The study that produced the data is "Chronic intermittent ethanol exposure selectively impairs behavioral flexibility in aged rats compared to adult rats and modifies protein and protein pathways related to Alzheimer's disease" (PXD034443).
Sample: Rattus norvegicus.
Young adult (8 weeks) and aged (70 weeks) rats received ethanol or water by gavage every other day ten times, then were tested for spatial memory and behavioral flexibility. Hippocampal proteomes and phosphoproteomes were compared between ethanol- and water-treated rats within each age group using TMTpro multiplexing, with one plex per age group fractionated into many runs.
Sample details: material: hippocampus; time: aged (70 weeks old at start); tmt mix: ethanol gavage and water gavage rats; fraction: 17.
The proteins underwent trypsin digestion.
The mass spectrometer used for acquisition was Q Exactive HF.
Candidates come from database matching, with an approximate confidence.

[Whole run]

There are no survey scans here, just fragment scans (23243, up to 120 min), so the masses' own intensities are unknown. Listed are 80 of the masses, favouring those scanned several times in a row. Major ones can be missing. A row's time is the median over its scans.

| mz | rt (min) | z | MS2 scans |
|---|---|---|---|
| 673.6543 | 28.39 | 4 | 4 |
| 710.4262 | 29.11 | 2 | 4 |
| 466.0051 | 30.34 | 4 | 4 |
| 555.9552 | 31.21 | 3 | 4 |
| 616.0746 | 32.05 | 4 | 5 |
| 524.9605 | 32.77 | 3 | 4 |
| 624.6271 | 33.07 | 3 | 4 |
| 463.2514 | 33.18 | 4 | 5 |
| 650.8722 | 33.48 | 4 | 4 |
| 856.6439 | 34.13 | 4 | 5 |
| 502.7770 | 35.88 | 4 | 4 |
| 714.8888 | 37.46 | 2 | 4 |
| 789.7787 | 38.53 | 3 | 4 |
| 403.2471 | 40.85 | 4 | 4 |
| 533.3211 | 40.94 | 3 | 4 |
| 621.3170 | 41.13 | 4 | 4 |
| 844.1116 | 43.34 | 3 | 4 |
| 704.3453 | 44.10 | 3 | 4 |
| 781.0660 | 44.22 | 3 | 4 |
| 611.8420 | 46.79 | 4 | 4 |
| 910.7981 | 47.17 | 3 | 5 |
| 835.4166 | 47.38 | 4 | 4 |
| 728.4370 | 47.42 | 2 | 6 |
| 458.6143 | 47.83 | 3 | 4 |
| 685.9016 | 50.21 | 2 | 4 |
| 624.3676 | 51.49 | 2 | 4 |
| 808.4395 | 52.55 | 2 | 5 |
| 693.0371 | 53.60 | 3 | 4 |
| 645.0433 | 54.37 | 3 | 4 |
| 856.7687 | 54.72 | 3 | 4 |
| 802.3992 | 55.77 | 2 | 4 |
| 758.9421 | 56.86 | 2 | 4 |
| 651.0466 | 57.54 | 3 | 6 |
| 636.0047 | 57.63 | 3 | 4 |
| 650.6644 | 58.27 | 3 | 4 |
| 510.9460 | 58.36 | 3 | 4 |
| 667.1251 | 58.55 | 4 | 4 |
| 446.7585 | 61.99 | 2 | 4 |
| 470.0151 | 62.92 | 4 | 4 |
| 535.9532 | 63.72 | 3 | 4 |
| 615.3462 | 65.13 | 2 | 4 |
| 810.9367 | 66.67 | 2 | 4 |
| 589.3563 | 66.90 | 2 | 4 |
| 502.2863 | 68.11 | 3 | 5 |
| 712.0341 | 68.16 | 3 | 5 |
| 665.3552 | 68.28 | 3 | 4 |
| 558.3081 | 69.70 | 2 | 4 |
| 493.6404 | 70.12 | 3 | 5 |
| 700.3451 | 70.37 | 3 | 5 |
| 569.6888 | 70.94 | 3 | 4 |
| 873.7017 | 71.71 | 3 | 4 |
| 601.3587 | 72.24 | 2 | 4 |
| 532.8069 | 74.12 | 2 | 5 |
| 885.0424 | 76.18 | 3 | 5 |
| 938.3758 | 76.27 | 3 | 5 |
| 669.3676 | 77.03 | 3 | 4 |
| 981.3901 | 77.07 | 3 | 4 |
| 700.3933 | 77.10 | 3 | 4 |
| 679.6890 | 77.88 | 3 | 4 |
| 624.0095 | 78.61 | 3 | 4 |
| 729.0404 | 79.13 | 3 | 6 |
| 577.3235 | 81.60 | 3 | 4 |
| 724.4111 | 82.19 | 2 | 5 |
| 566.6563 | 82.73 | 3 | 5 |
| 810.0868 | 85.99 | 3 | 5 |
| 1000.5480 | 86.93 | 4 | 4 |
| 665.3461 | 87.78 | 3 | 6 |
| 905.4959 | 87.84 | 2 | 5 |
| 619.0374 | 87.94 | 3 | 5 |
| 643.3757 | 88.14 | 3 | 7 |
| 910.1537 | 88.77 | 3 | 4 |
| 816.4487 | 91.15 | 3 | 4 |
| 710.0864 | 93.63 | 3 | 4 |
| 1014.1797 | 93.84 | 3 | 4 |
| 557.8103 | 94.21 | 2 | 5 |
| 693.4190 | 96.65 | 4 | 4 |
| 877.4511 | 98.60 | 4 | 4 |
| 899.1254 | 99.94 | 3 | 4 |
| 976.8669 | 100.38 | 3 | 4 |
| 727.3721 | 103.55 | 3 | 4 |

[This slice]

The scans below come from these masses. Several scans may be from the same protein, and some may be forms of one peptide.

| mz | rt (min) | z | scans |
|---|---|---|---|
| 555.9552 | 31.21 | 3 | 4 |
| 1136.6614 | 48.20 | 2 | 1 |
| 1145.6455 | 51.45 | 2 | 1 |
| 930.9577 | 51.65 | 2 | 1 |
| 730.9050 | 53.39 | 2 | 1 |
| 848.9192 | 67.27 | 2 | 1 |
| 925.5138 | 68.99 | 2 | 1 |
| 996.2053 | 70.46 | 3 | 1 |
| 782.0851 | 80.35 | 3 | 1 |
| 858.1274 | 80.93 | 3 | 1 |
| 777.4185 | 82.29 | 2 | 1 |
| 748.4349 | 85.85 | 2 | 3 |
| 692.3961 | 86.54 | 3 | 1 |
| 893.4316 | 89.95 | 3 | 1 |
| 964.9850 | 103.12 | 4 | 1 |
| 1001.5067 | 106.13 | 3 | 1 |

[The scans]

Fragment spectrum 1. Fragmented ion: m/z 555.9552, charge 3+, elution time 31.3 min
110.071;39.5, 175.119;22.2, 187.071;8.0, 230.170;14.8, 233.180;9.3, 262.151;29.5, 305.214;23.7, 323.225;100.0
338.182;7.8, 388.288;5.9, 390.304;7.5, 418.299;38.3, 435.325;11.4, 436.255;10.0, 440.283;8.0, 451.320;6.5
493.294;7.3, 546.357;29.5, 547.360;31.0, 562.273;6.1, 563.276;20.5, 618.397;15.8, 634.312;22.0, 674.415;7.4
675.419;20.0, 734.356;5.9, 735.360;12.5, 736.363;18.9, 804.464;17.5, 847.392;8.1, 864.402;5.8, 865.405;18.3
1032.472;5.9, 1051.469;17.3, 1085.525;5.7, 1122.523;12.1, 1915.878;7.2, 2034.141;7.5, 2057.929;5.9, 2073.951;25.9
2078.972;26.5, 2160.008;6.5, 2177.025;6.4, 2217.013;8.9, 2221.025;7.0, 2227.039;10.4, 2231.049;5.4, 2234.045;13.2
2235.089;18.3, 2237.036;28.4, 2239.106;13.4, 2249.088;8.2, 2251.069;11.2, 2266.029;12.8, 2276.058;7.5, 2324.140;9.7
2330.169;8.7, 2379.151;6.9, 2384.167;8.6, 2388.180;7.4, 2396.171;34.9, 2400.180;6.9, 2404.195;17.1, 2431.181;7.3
Peptide: [TMTpro]-LQAGEETASHYR - 99%
Interpreted peaks: 110.071 [Imm-H], 175.119 [y1], 305.214 [cleaved tag], 338.182 [y2], 390.304 [a1], 418.299 [b1], 546.357 [b2], 562.273 [y4], 674.415 [b4], 734.356 [y6]

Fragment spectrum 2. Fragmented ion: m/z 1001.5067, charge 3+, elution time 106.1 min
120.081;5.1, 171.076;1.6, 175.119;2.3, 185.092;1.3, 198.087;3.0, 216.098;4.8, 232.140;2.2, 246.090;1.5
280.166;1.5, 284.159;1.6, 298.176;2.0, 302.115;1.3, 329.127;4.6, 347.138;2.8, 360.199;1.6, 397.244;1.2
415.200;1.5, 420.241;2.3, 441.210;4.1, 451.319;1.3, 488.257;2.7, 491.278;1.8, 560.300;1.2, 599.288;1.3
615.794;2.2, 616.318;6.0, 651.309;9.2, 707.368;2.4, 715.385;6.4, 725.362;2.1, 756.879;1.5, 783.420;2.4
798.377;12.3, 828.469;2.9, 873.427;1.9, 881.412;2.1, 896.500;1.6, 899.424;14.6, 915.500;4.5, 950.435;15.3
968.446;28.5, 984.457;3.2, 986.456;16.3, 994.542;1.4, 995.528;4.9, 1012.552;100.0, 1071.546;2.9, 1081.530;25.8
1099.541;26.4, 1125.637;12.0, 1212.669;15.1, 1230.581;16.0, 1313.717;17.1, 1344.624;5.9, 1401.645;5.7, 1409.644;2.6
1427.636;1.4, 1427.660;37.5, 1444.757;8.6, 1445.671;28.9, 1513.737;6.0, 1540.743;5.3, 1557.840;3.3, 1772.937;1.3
Peptide: [TMTpro]-DAC[Carbamidomethyl]FTSLMNTLMTSLPSLVQQQGR - 99%
Interpreted peaks: 120.081 [Imm-F], 175.119 [y1], 185.092 [int. PS], 198.087 [int. NT-H2O], 216.098 [int. NT], 232.140 [y2], 246.090 [int. MN], 280.166 [int. SLP-H2O], 298.176 [int. SLP], 329.127 [int. MNT-H2O], 347.138 [int. MNT], 360.199 [y3], 397.244 [int. PSLV], 420.241 [b1], 488.257 [y4], 491.278 [b2], 599.288 [y5-NH3], 616.318 [y5], 651.309 [b3], 715.385 [y6], 798.377 [b4], 828.469 [y7], 881.412 [b5-H2O], 899.424 [b5], 915.500 [y8], 968.446 [b6-H2O], 986.456 [b6], 994.542 [y9-H2O], 995.528 [y9-NH3], 1012.552 [y9], 1071.546 [a7], 1081.530 [b7-H2O], 1099.541 [b7], 1125.637 [y10], 1212.669 [y11], 1230.581 [b8], 1313.717 [y12], 1344.624 [b9], 1427.660 [b10-H2O], 1444.757 [y13], 1445.671 [b10], 1540.743 [b11-H2O], 1557.840 [y14], 1772.937 [y16]

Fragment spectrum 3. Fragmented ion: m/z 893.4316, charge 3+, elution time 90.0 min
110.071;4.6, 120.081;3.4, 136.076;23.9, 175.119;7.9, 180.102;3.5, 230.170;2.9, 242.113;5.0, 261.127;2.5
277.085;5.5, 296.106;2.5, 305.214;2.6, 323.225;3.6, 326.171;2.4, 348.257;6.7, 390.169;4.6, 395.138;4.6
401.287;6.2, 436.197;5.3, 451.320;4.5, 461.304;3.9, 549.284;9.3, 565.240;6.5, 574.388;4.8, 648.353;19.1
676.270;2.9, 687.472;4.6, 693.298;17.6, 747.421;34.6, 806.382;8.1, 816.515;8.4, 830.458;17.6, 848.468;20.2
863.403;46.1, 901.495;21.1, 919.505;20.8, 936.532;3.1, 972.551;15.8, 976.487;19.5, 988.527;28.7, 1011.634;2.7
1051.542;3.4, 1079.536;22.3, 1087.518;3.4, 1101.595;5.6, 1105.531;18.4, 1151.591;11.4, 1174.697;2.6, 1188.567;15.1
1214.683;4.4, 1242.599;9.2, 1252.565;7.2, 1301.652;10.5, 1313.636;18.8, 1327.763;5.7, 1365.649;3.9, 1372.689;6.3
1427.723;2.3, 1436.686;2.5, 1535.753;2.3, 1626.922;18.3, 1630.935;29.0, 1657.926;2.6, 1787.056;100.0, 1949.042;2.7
Peptide: [TMTpro]-EDVVTAC[Carbamidomethyl]YALM[Oxidation]ELGIQEC[Carbamidomethyl]TR - 99%
Interpreted peaks: 136.076 [Imm-Y], 175.119 [y1], 261.127 [int. LM[Oxidation]], 277.085 [int. M[Oxidation]E], 305.214 [cleaved tag], 390.169 [int. LM[Oxidation]E], 395.138 [int. AC[Carbamidomethyl]Y], 436.197 [y3], 549.284 [b2], 565.240 [y4], 648.353 [b3], 676.270 [y5-NH3], 693.298 [y5], 747.421 [b4], 806.382 [y6], 830.458 [b5-H2O], 848.468 [b5], 863.403 [y7], 901.495 [b6-H2O], 919.505 [b6], 976.487 [y8], 1051.542 [a7], 1079.536 [b7], 1087.518 [y9-H2O], 1105.531 [y9], 1188.567 [y10-CH4SO], 1242.599 [b8], 1252.565 [y10], 1301.652 [y11-CH4SO], 1313.636 [b9], 1365.649 [y11], 1372.689 [y12-CH4SO], 1436.686 [y12], 1535.753 [y13-CH4SO]

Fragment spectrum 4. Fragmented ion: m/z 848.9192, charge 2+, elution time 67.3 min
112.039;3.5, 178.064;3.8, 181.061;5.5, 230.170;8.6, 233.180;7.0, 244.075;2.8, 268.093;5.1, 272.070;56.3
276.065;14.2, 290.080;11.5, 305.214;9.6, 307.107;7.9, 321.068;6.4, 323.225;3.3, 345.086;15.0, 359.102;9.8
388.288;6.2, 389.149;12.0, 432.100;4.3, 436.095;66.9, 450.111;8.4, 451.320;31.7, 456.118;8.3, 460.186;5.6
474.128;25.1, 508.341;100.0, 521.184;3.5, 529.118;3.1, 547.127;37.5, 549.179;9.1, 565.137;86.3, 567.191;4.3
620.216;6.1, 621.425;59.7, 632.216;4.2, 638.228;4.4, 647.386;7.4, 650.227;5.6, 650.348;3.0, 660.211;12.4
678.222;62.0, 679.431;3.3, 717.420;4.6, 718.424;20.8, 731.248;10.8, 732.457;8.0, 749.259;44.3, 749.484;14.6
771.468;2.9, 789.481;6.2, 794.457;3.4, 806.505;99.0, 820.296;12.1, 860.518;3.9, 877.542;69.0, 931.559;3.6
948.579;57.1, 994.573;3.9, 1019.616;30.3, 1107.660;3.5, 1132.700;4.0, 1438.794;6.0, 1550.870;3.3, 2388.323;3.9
Peptide: [Acetyl]-SC[Carbamidomethyl]C[Carbamidomethyl]DLAAAGQLGK[TMTpro] - 99%
Interpreted peaks: 272.070 [b2-H2O], 276.065 [int. C[Carbamidomethyl]D], 290.080 [b2], 305.214 [cleaved tag], 321.068 [int. C[Carbamidomethyl]C[Carbamidomethyl]], 389.149 [int. C[Carbamidomethyl]DL], 432.100 [b3-H2O], 436.095 [int. C[Carbamidomethyl]C[Carbamidomethyl]D], 450.111 [b3], 451.320 [y1], 460.186 [int. C[Carbamidomethyl]DLA], 508.341 [y2], 547.127 [b4-H2O], 549.179 [int. C[Carbamidomethyl]C[Carbamidomethyl]DL], 565.137 [b4], 621.425 [y3], 650.227 [a5], 660.211 [b5-H2O], 678.222 [b5], 731.248 [b6-H2O], 732.457 [y4-NH3], 749.259 [b6], 749.484 [y4], 789.481 [y5-NH3], 806.505 [y5], 820.296 [b7], 860.518 [y6-NH3], 877.542 [y6], 931.559 [y7-NH3], 948.579 [y7], 1019.616 [y8], 1132.700 [y9]

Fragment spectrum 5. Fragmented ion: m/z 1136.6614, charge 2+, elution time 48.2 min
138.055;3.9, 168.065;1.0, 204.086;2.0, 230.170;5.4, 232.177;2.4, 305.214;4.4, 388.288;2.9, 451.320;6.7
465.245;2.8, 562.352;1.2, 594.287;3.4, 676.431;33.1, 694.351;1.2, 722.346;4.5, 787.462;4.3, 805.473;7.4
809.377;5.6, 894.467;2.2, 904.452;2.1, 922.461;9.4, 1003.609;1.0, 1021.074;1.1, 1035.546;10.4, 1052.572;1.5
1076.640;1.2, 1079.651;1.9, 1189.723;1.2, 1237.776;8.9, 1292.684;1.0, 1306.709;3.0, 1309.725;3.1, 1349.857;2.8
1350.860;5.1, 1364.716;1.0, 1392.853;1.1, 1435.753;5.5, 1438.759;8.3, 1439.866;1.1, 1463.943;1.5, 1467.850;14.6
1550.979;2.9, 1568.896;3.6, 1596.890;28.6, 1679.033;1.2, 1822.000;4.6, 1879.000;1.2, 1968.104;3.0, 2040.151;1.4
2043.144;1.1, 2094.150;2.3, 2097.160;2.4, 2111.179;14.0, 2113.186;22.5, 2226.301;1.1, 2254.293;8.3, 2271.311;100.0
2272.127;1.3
Peptide: [TMTpro]-C[Carbamidomethyl]EQSLLK[TMTpro]EPQK[TMTpro] - 99%
Interpreted peaks: 305.214 [cleaved tag], 451.320 [y1], 465.245 [b1], 562.352 [y2-NH3], 594.287 [b2], 676.431 [y3], 694.351 [a3], 722.346 [b3], 787.462 [y4-H2O], 805.473 [y4], 809.377 [b4], 894.467 [a5], 904.452 [b5-H2O], 922.461 [b5], 1035.546 [b6], 1237.776 [y5], 1350.860 [y6], 1463.943 [y7], 1467.850 [b7], 1550.979 [y8], 1568.896 [a8], 1596.890 [b8], 1679.033 [y9], 1822.000 [b10]

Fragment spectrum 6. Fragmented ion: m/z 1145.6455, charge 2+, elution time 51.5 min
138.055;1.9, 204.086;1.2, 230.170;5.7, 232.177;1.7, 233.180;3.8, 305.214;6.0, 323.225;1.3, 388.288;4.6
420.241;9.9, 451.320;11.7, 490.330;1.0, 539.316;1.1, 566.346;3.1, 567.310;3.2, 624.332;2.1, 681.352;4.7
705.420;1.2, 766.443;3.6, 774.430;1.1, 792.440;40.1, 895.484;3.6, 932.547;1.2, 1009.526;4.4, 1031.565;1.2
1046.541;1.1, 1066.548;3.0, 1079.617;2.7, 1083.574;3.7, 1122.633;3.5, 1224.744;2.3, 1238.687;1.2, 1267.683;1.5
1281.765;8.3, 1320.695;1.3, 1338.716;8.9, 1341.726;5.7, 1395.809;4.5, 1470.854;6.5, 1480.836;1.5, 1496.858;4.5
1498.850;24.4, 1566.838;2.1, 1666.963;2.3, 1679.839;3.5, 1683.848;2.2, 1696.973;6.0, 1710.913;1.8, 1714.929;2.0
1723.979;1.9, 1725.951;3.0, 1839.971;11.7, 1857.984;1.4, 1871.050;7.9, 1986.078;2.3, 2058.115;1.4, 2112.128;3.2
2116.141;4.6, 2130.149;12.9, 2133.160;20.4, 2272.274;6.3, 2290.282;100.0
Peptide: [TMTpro]-DFGGITNGK[TMTpro]PEDK[TMTpro] - 99%
Interpreted peaks: 305.214 [cleaved tag], 420.241 [b1], 451.320 [y1], 539.316 [a2], 566.346 [y2], 567.310 [b2], 624.332 [b3], 681.352 [b4], 705.420 [int. TNGK[TMTpro]], 774.430 [y4-H2O], 792.440 [y4], 895.484 [b6], 1009.526 [b7], 1066.548 [b8], 1224.744 [y5], 1281.765 [y6], 1395.809 [y7], 1470.854 [a9], 1480.836 [b9-H2O], 1496.858 [y8], 1498.850 [b9], 1666.963 [y10], 1723.979 [y11], 1839.971 [b12], 1871.050 [y12], 2290.282 [p]

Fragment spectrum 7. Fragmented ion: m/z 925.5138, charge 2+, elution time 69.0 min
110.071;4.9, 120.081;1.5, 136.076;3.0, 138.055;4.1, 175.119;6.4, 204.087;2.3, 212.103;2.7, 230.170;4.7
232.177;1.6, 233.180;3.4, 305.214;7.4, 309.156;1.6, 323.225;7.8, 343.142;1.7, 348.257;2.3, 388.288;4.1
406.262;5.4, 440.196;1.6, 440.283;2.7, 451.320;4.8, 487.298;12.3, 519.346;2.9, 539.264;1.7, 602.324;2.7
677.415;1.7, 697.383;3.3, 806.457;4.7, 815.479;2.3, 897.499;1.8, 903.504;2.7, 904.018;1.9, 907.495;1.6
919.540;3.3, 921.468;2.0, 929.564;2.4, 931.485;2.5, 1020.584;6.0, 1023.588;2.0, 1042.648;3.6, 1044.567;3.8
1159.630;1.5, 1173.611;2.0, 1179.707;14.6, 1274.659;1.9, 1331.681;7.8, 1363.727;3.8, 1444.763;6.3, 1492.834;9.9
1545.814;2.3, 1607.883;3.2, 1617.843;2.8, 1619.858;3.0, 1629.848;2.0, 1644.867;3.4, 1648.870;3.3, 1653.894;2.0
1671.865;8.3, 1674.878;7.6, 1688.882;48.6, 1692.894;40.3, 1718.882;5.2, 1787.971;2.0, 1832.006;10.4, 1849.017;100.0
Peptide: [TMTpro]-TLGTEITVEDQLAR - 99%
Interpreted peaks: 175.119 [y1], 305.214 [cleaved tag], 406.262 [b1], 487.298 [y4], 519.346 [b2], 602.324 [y5], 677.415 [b4], 806.457 [b5], 919.540 [b6], 931.485 [y8], 1020.584 [b7], 1044.567 [y9], 1173.611 [y10], 1274.659 [y11], 1331.681 [y12], 1363.727 [b10], 1444.763 [y13]

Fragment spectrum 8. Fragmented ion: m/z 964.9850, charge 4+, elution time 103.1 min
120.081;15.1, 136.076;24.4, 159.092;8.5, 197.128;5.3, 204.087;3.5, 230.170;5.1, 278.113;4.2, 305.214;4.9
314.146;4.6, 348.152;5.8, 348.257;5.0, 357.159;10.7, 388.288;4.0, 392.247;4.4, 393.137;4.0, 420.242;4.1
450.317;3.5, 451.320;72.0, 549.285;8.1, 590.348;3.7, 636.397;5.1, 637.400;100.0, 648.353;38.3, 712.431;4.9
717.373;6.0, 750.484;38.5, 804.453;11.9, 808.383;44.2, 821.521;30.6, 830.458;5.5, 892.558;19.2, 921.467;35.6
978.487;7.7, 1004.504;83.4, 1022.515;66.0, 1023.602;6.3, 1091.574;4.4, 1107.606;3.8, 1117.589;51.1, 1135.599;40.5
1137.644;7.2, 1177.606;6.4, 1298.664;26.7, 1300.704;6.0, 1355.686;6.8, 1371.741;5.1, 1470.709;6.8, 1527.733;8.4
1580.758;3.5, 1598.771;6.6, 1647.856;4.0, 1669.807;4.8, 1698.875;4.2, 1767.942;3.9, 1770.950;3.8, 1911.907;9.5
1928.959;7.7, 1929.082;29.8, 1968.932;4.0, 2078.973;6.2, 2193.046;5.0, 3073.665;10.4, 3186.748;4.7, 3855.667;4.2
Peptide: [TMTpro]-DEVC[Carbamidomethyl]LTLYGDGAANQGQIFEAYNMAALWK[TMTpro] - 99%
Interpreted peaks: 120.081 [Imm-F], 136.076 [Imm-Y], 159.092 [Imm-W], 278.113 [int. YN], 305.214 [cleaved tag], 314.146 [int. ANQ], 392.247 [a1], 420.242 [b1], 451.320 [y1], 549.285 [b2], 637.400 [y2], 648.353 [b3], 750.484 [y3], 808.383 [b4], 821.521 [y4], 892.558 [y5], 921.467 [b5], 1004.504 [b6-H2O], 1022.515 [b6], 1023.602 [y6], 1107.606 [a7], 1117.589 [b7-H2O], 1135.599 [b7], 1137.644 [y7], 1298.664 [b8], 1300.704 [y8], 1355.686 [b9], 1371.741 [y9], 1470.709 [b10], 1527.733 [b11], 1580.758 [b12-H2O], 1598.771 [b12], 1647.856 [y11], 1669.807 [b13], 1911.907 [b15], 1928.959 [p^2+], 1968.932 [b16], 2078.973 [b17-H2O], 2193.046 [b18-NH3]

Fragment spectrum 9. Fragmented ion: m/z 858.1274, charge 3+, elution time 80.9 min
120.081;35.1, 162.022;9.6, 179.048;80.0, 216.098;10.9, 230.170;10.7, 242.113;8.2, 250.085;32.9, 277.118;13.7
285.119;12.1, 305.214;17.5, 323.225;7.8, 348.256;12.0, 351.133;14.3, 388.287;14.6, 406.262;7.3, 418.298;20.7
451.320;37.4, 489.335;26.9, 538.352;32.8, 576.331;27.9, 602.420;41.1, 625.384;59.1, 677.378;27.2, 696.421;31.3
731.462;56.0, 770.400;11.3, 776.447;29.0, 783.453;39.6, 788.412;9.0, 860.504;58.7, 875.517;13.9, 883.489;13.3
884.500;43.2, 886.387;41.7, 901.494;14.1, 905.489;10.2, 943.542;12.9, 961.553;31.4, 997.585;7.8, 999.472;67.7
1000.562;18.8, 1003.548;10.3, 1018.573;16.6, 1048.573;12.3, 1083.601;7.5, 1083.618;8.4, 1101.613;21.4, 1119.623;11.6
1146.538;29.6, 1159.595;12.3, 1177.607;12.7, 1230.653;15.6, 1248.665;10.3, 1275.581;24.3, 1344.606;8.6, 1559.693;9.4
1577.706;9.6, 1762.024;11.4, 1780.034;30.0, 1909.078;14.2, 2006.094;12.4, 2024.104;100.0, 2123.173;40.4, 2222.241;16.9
Peptide: [TMTpro]-LALEETGTEVK[TMTpro]EDVVTAC[Carbamidomethyl] - 99%
Interpreted peaks: 179.048 [y1], 250.085 [y2], 305.214 [cleaved tag], 351.133 [y3], 418.298 [b1], 489.335 [b2], 602.420 [b3], 677.378 [int. K[TMTpro]ED], 731.462 [b4], 776.447 [int. VK[TMTpro]ED], 860.504 [b5], 943.542 [b6-H2O], 961.553 [b6], 1000.562 [b7-H2O], 1003.548 [b13-H2O^2+], 1018.573 [b7], 1101.613 [b8-H2O], 1119.623 [b8], 1230.653 [b9-H2O], 1248.665 [b9], 1762.024 [b11-H2O], 1780.034 [b11], 1909.078 [b12], 2006.094 [b13-H2O], 2024.104 [b13], 2123.173 [b14], 2222.241 [b15]

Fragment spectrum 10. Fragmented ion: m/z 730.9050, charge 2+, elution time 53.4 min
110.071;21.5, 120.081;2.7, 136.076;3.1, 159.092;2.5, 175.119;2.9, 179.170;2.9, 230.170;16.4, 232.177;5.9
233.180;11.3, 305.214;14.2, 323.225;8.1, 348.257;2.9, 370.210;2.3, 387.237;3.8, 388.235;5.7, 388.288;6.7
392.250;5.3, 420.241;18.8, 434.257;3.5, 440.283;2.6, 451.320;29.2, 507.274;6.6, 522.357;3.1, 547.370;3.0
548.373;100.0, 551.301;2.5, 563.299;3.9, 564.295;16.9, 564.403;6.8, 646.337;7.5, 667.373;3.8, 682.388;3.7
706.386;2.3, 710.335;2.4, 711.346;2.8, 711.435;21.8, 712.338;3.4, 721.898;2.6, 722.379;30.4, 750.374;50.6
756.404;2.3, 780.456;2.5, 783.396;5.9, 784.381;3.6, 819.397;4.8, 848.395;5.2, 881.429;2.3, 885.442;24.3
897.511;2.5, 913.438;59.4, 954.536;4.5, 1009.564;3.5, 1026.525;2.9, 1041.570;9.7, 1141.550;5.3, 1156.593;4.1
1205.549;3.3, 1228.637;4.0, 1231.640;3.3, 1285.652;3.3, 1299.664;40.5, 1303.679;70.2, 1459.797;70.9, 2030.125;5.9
Peptide: [TMTpro]-DSGWYPK[TMTpro] - 99%
Interpreted peaks: 136.076 [Imm-Y], 159.092 [Imm-W], 305.214 [cleaved tag], 392.250 [a1], 420.241 [b1], 451.320 [y1], 507.274 [b2], 548.373 [y2], 564.295 [b3], 711.435 [y3], 721.898 [p-H2O^2+], 722.379 [a4], 750.374 [b4], 885.442 [a5], 897.511 [y4], 913.438 [b5], 954.536 [y5], 1041.570 [y6]

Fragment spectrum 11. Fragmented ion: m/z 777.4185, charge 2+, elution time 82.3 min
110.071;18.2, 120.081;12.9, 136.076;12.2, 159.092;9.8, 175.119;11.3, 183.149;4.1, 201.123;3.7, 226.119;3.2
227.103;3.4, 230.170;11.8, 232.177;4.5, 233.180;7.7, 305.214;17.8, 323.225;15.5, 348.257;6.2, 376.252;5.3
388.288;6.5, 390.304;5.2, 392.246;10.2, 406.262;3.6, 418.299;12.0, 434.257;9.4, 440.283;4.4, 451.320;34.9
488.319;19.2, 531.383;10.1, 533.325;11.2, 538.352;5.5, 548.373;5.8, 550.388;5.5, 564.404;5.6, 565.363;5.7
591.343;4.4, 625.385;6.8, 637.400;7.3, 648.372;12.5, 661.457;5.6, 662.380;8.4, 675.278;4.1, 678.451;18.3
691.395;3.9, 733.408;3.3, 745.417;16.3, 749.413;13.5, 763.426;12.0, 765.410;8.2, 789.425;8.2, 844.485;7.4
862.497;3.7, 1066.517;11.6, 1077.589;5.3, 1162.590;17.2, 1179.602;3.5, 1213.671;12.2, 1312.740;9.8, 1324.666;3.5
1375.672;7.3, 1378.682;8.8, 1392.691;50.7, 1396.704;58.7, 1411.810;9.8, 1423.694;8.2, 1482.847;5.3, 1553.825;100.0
Peptide: [TMTpro]-SPFEWDIVTR - 90%
Interpreted peaks: 120.081 [Imm-F], 159.092 [Imm-W], 175.119 [y1], 305.214 [cleaved tag], 392.246 [b1], 488.319 [y4], 765.410 [b4], 789.425 [y6], 1066.517 [b6], 1162.590 [y9], 1179.602 [b7], 1553.825 [p]

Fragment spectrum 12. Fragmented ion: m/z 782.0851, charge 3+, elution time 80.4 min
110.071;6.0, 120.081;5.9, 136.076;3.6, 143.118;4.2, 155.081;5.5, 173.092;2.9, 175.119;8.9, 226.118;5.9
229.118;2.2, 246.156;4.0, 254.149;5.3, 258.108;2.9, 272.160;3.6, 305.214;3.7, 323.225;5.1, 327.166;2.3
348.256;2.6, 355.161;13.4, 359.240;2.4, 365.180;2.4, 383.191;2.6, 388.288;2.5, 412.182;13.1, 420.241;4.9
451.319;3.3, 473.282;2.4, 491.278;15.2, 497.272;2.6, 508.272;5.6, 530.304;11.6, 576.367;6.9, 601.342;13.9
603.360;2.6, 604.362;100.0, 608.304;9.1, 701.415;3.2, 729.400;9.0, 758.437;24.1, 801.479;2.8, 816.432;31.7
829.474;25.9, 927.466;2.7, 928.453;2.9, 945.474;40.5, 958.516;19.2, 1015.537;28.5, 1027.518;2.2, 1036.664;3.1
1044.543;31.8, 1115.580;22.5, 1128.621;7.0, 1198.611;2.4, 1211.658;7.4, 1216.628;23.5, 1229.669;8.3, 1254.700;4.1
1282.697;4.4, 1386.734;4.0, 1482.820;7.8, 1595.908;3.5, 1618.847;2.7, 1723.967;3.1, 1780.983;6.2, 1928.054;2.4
Peptide: [TMTpro]-DALPGAEGLTAVESQAGNLAR - 99%
Interpreted peaks: 155.081 [int. PG], 173.092 [int. TA], 175.119 [y1], 226.118 [int. PGA], 229.118 [int. VE], 246.156 [y2], 254.149 [int. GLT-H2O], 258.108 [int. GAE], 272.160 [int. GLT], 305.214 [cleaved tag], 355.161 [int. PGAE], 359.240 [y3], 412.182 [int. PGAEG], 420.241 [b1], 473.282 [y4], 491.278 [b2], 530.304 [y5], 576.367 [a3], 601.342 [y6], 604.362 [b3], 701.415 [b4], 729.400 [y7], 758.437 [b5], 801.479 [a6], 816.432 [y8], 829.474 [b6], 927.466 [y9-H2O], 928.453 [y9-NH3], 945.474 [y9], 958.516 [b7], 1015.537 [b8], 1027.518 [y10-NH3], 1044.543 [y10], 1115.580 [y11], 1128.621 [b9], 1198.611 [y12-H2O], 1211.658 [b10-H2O], 1216.628 [y12], 1229.669 [b10], 1282.697 [b11-H2O], 1386.734 [y14]

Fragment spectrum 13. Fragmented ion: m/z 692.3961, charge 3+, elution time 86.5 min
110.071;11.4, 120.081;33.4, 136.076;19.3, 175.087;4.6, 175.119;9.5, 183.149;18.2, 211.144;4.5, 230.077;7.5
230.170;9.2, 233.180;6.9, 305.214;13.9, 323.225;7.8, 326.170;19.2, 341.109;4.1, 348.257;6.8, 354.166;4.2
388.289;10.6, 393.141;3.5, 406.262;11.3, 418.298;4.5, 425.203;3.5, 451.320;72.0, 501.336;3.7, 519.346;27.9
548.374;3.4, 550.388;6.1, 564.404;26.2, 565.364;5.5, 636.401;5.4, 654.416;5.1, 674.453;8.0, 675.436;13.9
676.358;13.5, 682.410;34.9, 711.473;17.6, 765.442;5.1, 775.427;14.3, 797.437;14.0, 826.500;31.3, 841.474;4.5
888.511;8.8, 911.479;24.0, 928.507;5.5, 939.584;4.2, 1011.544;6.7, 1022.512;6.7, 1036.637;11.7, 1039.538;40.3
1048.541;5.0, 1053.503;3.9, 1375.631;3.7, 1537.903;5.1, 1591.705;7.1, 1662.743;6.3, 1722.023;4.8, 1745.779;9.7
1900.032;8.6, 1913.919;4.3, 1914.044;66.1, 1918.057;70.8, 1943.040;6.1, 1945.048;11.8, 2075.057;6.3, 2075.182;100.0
Peptide: [TMTpro]-TLYN[Deamidated]NQPIDFLK[TMTpro] - 98%
Interpreted peaks: 120.081 [Imm-F], 136.076 [Imm-Y], 183.149 [int. PI-CO], 211.144 [int. PI], 230.077 [int. N[Deamidated]N], 305.214 [cleaved tag], 326.170 [int. PID], 393.141 [int. YN[Deamidated]N], 406.262 [b1], 451.320 [y1], 501.336 [b2-H2O], 519.346 [b2], 564.404 [y2], 654.416 [a3], 682.410 [b3], 711.473 [y3], 797.437 [b4], 826.500 [y4], 911.479 [b5], 939.584 [y5], 1011.544 [a6], 1022.512 [b6-NH3], 1036.637 [y6], 1039.538 [b6]

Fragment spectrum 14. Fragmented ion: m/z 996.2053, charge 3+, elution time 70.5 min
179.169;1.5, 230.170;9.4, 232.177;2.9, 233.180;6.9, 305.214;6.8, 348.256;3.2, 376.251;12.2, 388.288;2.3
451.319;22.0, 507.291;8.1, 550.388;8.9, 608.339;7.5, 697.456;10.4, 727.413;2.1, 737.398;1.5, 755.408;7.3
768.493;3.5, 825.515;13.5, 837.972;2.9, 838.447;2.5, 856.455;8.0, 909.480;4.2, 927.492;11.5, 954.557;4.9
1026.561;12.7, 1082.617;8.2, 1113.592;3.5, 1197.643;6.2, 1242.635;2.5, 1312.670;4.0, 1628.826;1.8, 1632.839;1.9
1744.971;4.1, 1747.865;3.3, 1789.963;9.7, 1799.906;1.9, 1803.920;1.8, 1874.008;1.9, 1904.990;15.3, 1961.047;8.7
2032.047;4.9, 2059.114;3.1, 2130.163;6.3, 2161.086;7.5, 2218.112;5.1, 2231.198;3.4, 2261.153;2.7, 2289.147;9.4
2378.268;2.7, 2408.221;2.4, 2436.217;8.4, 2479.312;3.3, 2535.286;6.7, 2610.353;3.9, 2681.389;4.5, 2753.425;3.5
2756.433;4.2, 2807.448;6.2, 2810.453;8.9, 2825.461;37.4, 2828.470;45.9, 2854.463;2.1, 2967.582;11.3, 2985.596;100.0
Peptide: [TMTpro]-AMTFTAVSEK[TMTpro]DDQEGAFVK[TMTpro] - 99%
Interpreted peaks: 305.214 [cleaved tag], 348.256 [a1], 376.251 [b1], 451.319 [y1], 507.291 [b2], 550.388 [y2], 608.339 [b3], 697.456 [y3], 727.413 [a4], 737.398 [b4-H2O], 755.408 [b4], 768.493 [y4], 825.515 [y5], 837.972 [b10^2+], 838.447 [b5-H2O], 856.455 [b5], 909.480 [b6-H2O], 927.492 [b6], 954.557 [y6], 1026.561 [b7], 1082.617 [y7], 1113.592 [b8], 1197.643 [y8], 1242.635 [b9], 1312.670 [y9], 1744.971 [y10], 1789.963 [b11], 1874.008 [y11], 1904.990 [b12], 1961.047 [y12]

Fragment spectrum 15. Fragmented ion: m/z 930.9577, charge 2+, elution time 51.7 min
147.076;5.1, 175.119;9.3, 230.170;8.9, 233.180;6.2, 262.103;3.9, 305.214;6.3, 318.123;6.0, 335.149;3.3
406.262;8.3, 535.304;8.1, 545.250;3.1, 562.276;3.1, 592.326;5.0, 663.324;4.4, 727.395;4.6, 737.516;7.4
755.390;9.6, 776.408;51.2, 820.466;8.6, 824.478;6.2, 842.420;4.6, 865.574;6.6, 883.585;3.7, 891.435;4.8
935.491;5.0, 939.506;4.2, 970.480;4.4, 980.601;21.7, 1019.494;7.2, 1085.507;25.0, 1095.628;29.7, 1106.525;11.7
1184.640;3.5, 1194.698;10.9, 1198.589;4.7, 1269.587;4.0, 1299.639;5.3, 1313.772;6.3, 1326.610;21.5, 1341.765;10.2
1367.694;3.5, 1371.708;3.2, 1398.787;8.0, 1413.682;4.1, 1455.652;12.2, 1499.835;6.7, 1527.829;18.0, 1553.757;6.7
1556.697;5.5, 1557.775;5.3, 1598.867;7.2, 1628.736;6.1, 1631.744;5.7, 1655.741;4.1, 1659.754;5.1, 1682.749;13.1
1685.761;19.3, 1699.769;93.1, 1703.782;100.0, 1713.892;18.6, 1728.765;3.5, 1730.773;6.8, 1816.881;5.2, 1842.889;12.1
Peptide: [TMTpro]-TEGYSGADITNIC[Carbamidomethyl]R - 99%
Interpreted peaks: 175.119 [y1], 305.214 [cleaved tag], 318.123 [y2-NH3], 335.149 [y2], 406.262 [b1], 535.304 [b2], 545.250 [y4-NH3], 562.276 [y4], 592.326 [b3], 663.324 [y5], 727.395 [a4], 755.390 [b4], 776.408 [y6], 842.420 [b5], 891.435 [y7], 970.480 [b7], 1019.494 [y9], 1085.507 [b8], 1106.525 [y10], 1198.589 [b9], 1269.587 [y11], 1299.639 [b10], 1326.610 [y12], 1413.682 [b11], 1455.652 [y13]

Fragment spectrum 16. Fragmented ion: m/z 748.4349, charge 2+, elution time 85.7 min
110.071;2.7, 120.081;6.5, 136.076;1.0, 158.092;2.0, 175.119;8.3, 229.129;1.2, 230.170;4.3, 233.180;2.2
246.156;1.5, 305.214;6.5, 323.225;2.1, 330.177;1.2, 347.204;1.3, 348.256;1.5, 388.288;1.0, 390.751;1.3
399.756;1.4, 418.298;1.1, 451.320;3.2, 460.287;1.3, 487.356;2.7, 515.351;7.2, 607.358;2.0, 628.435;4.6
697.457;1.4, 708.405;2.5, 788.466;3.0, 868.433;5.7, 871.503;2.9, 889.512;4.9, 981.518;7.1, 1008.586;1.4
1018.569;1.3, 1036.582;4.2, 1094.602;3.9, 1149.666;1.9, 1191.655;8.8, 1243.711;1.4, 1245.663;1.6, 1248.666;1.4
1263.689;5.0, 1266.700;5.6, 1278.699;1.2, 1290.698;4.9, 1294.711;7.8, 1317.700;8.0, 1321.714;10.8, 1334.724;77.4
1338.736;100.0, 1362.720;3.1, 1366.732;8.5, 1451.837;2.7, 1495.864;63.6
Peptide: [TMTpro]-PILC[Carbamidomethyl]TFLTAR - 99%
Interpreted peaks: 120.081 [Imm-F], 158.092 [y1-NH3], 175.119 [y1], 229.129 [y2-NH3], 246.156 [y2], 305.214 [cleaved tag], 330.177 [y3-NH3], 347.204 [y3], 460.287 [y4], 487.356 [a2], 515.351 [b2], 607.358 [y5], 628.435 [b3], 708.405 [y6], 788.466 [b4], 868.433 [y7], 871.503 [b5-H2O], 889.512 [b5], 981.518 [y8], 1008.586 [a6], 1018.569 [b6-H2O], 1036.582 [b6], 1094.602 [y9], 1149.666 [b7], 1495.864 [p]

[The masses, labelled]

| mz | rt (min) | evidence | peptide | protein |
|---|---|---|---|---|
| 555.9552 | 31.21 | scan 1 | [TMTpro]-LQAGEETASHYR | Ncdn |
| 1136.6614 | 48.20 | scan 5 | [TMTpro]-C[Carbamidomethyl]EQSLLK[TMTpro]EPQK[TMTpro] | Ncdn |
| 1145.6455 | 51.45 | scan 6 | [TMTpro]-DFGGITNGK[TMTpro]PEDK[TMTpro] | Acad9 |
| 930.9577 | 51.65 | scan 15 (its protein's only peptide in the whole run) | [TMTpro]-TEGYSGADITNIC[Carbamidomethyl]R | Katnal1 (rests on one peptide) |
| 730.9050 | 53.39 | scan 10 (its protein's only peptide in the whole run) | [TMTpro]-DSGWYPK[TMTpro] | Oxsm (rests on one peptide) |
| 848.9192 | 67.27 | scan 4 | [Acetyl]-SC[Carbamidomethyl]C[Carbamidomethyl]DLAAAGQLGK[TMTpro] | Ncdn |
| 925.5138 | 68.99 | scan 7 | [TMTpro]-TLGTEITVEDQLAR | Vdac1 |
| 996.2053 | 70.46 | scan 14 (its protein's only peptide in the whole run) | [TMTpro]-AMTFTAVSEK[TMTpro]DDQEGAFVK[TMTpro] | Blmh (rests on one peptide) |
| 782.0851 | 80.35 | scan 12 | [TMTpro]-DALPGAEGLTAVESQAGNLAR | Abca2 |
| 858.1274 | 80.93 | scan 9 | [TMTpro]-LALEETGTEVK[TMTpro]EDVVTAC[Carbamidomethyl] | Ncdn |
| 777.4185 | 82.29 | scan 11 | [TMTpro]-SPFEWDIVTR | Abca2 |
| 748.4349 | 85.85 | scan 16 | [TMTpro]-PILC[Carbamidomethyl]TFLTAR | Ncdn |
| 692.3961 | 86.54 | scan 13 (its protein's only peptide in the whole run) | [TMTpro]-TLYN[Deamidated]NQPIDFLK[TMTpro] | Blmh (rests on one peptide) |
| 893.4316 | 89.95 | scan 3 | [TMTpro]-EDVVTAC[Carbamidomethyl]YALM[Oxidation]ELGIQEC[Carbamidomethyl]TR | Ncdn |
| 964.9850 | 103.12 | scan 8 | [TMTpro]-DEVC[Carbamidomethyl]LTLYGDGAANQGQIFEAYNMAALWK[TMTpro] | Pdha1 |
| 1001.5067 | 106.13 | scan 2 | [TMTpro]-DAC[Carbamidomethyl]FTSLMNTLMTSLPSLVQQQGR | Ncdn |

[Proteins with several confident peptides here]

- Scans 1, 2, 3, 4, 5, 9 and 16: 7 peptides of Neurochondrin (Ncdn, O35095). These scans cover residues 2-14, 131-140, 320-361, 539-562 and 707-718 of its 729 residues.
- Scans 11 and 12: 2 peptides of ATP-binding cassette sub-family A member 2 (Abca2, Q9ESR9). These scans cover residues 1341-1361 and 1982-1991 of its 2434 residues.
- Scans 13 and 14: 2 peptides of Bleomycin hydrolase (Blmh, P70645). These scans cover residues 298-309 and 373-391 of its 454 residues.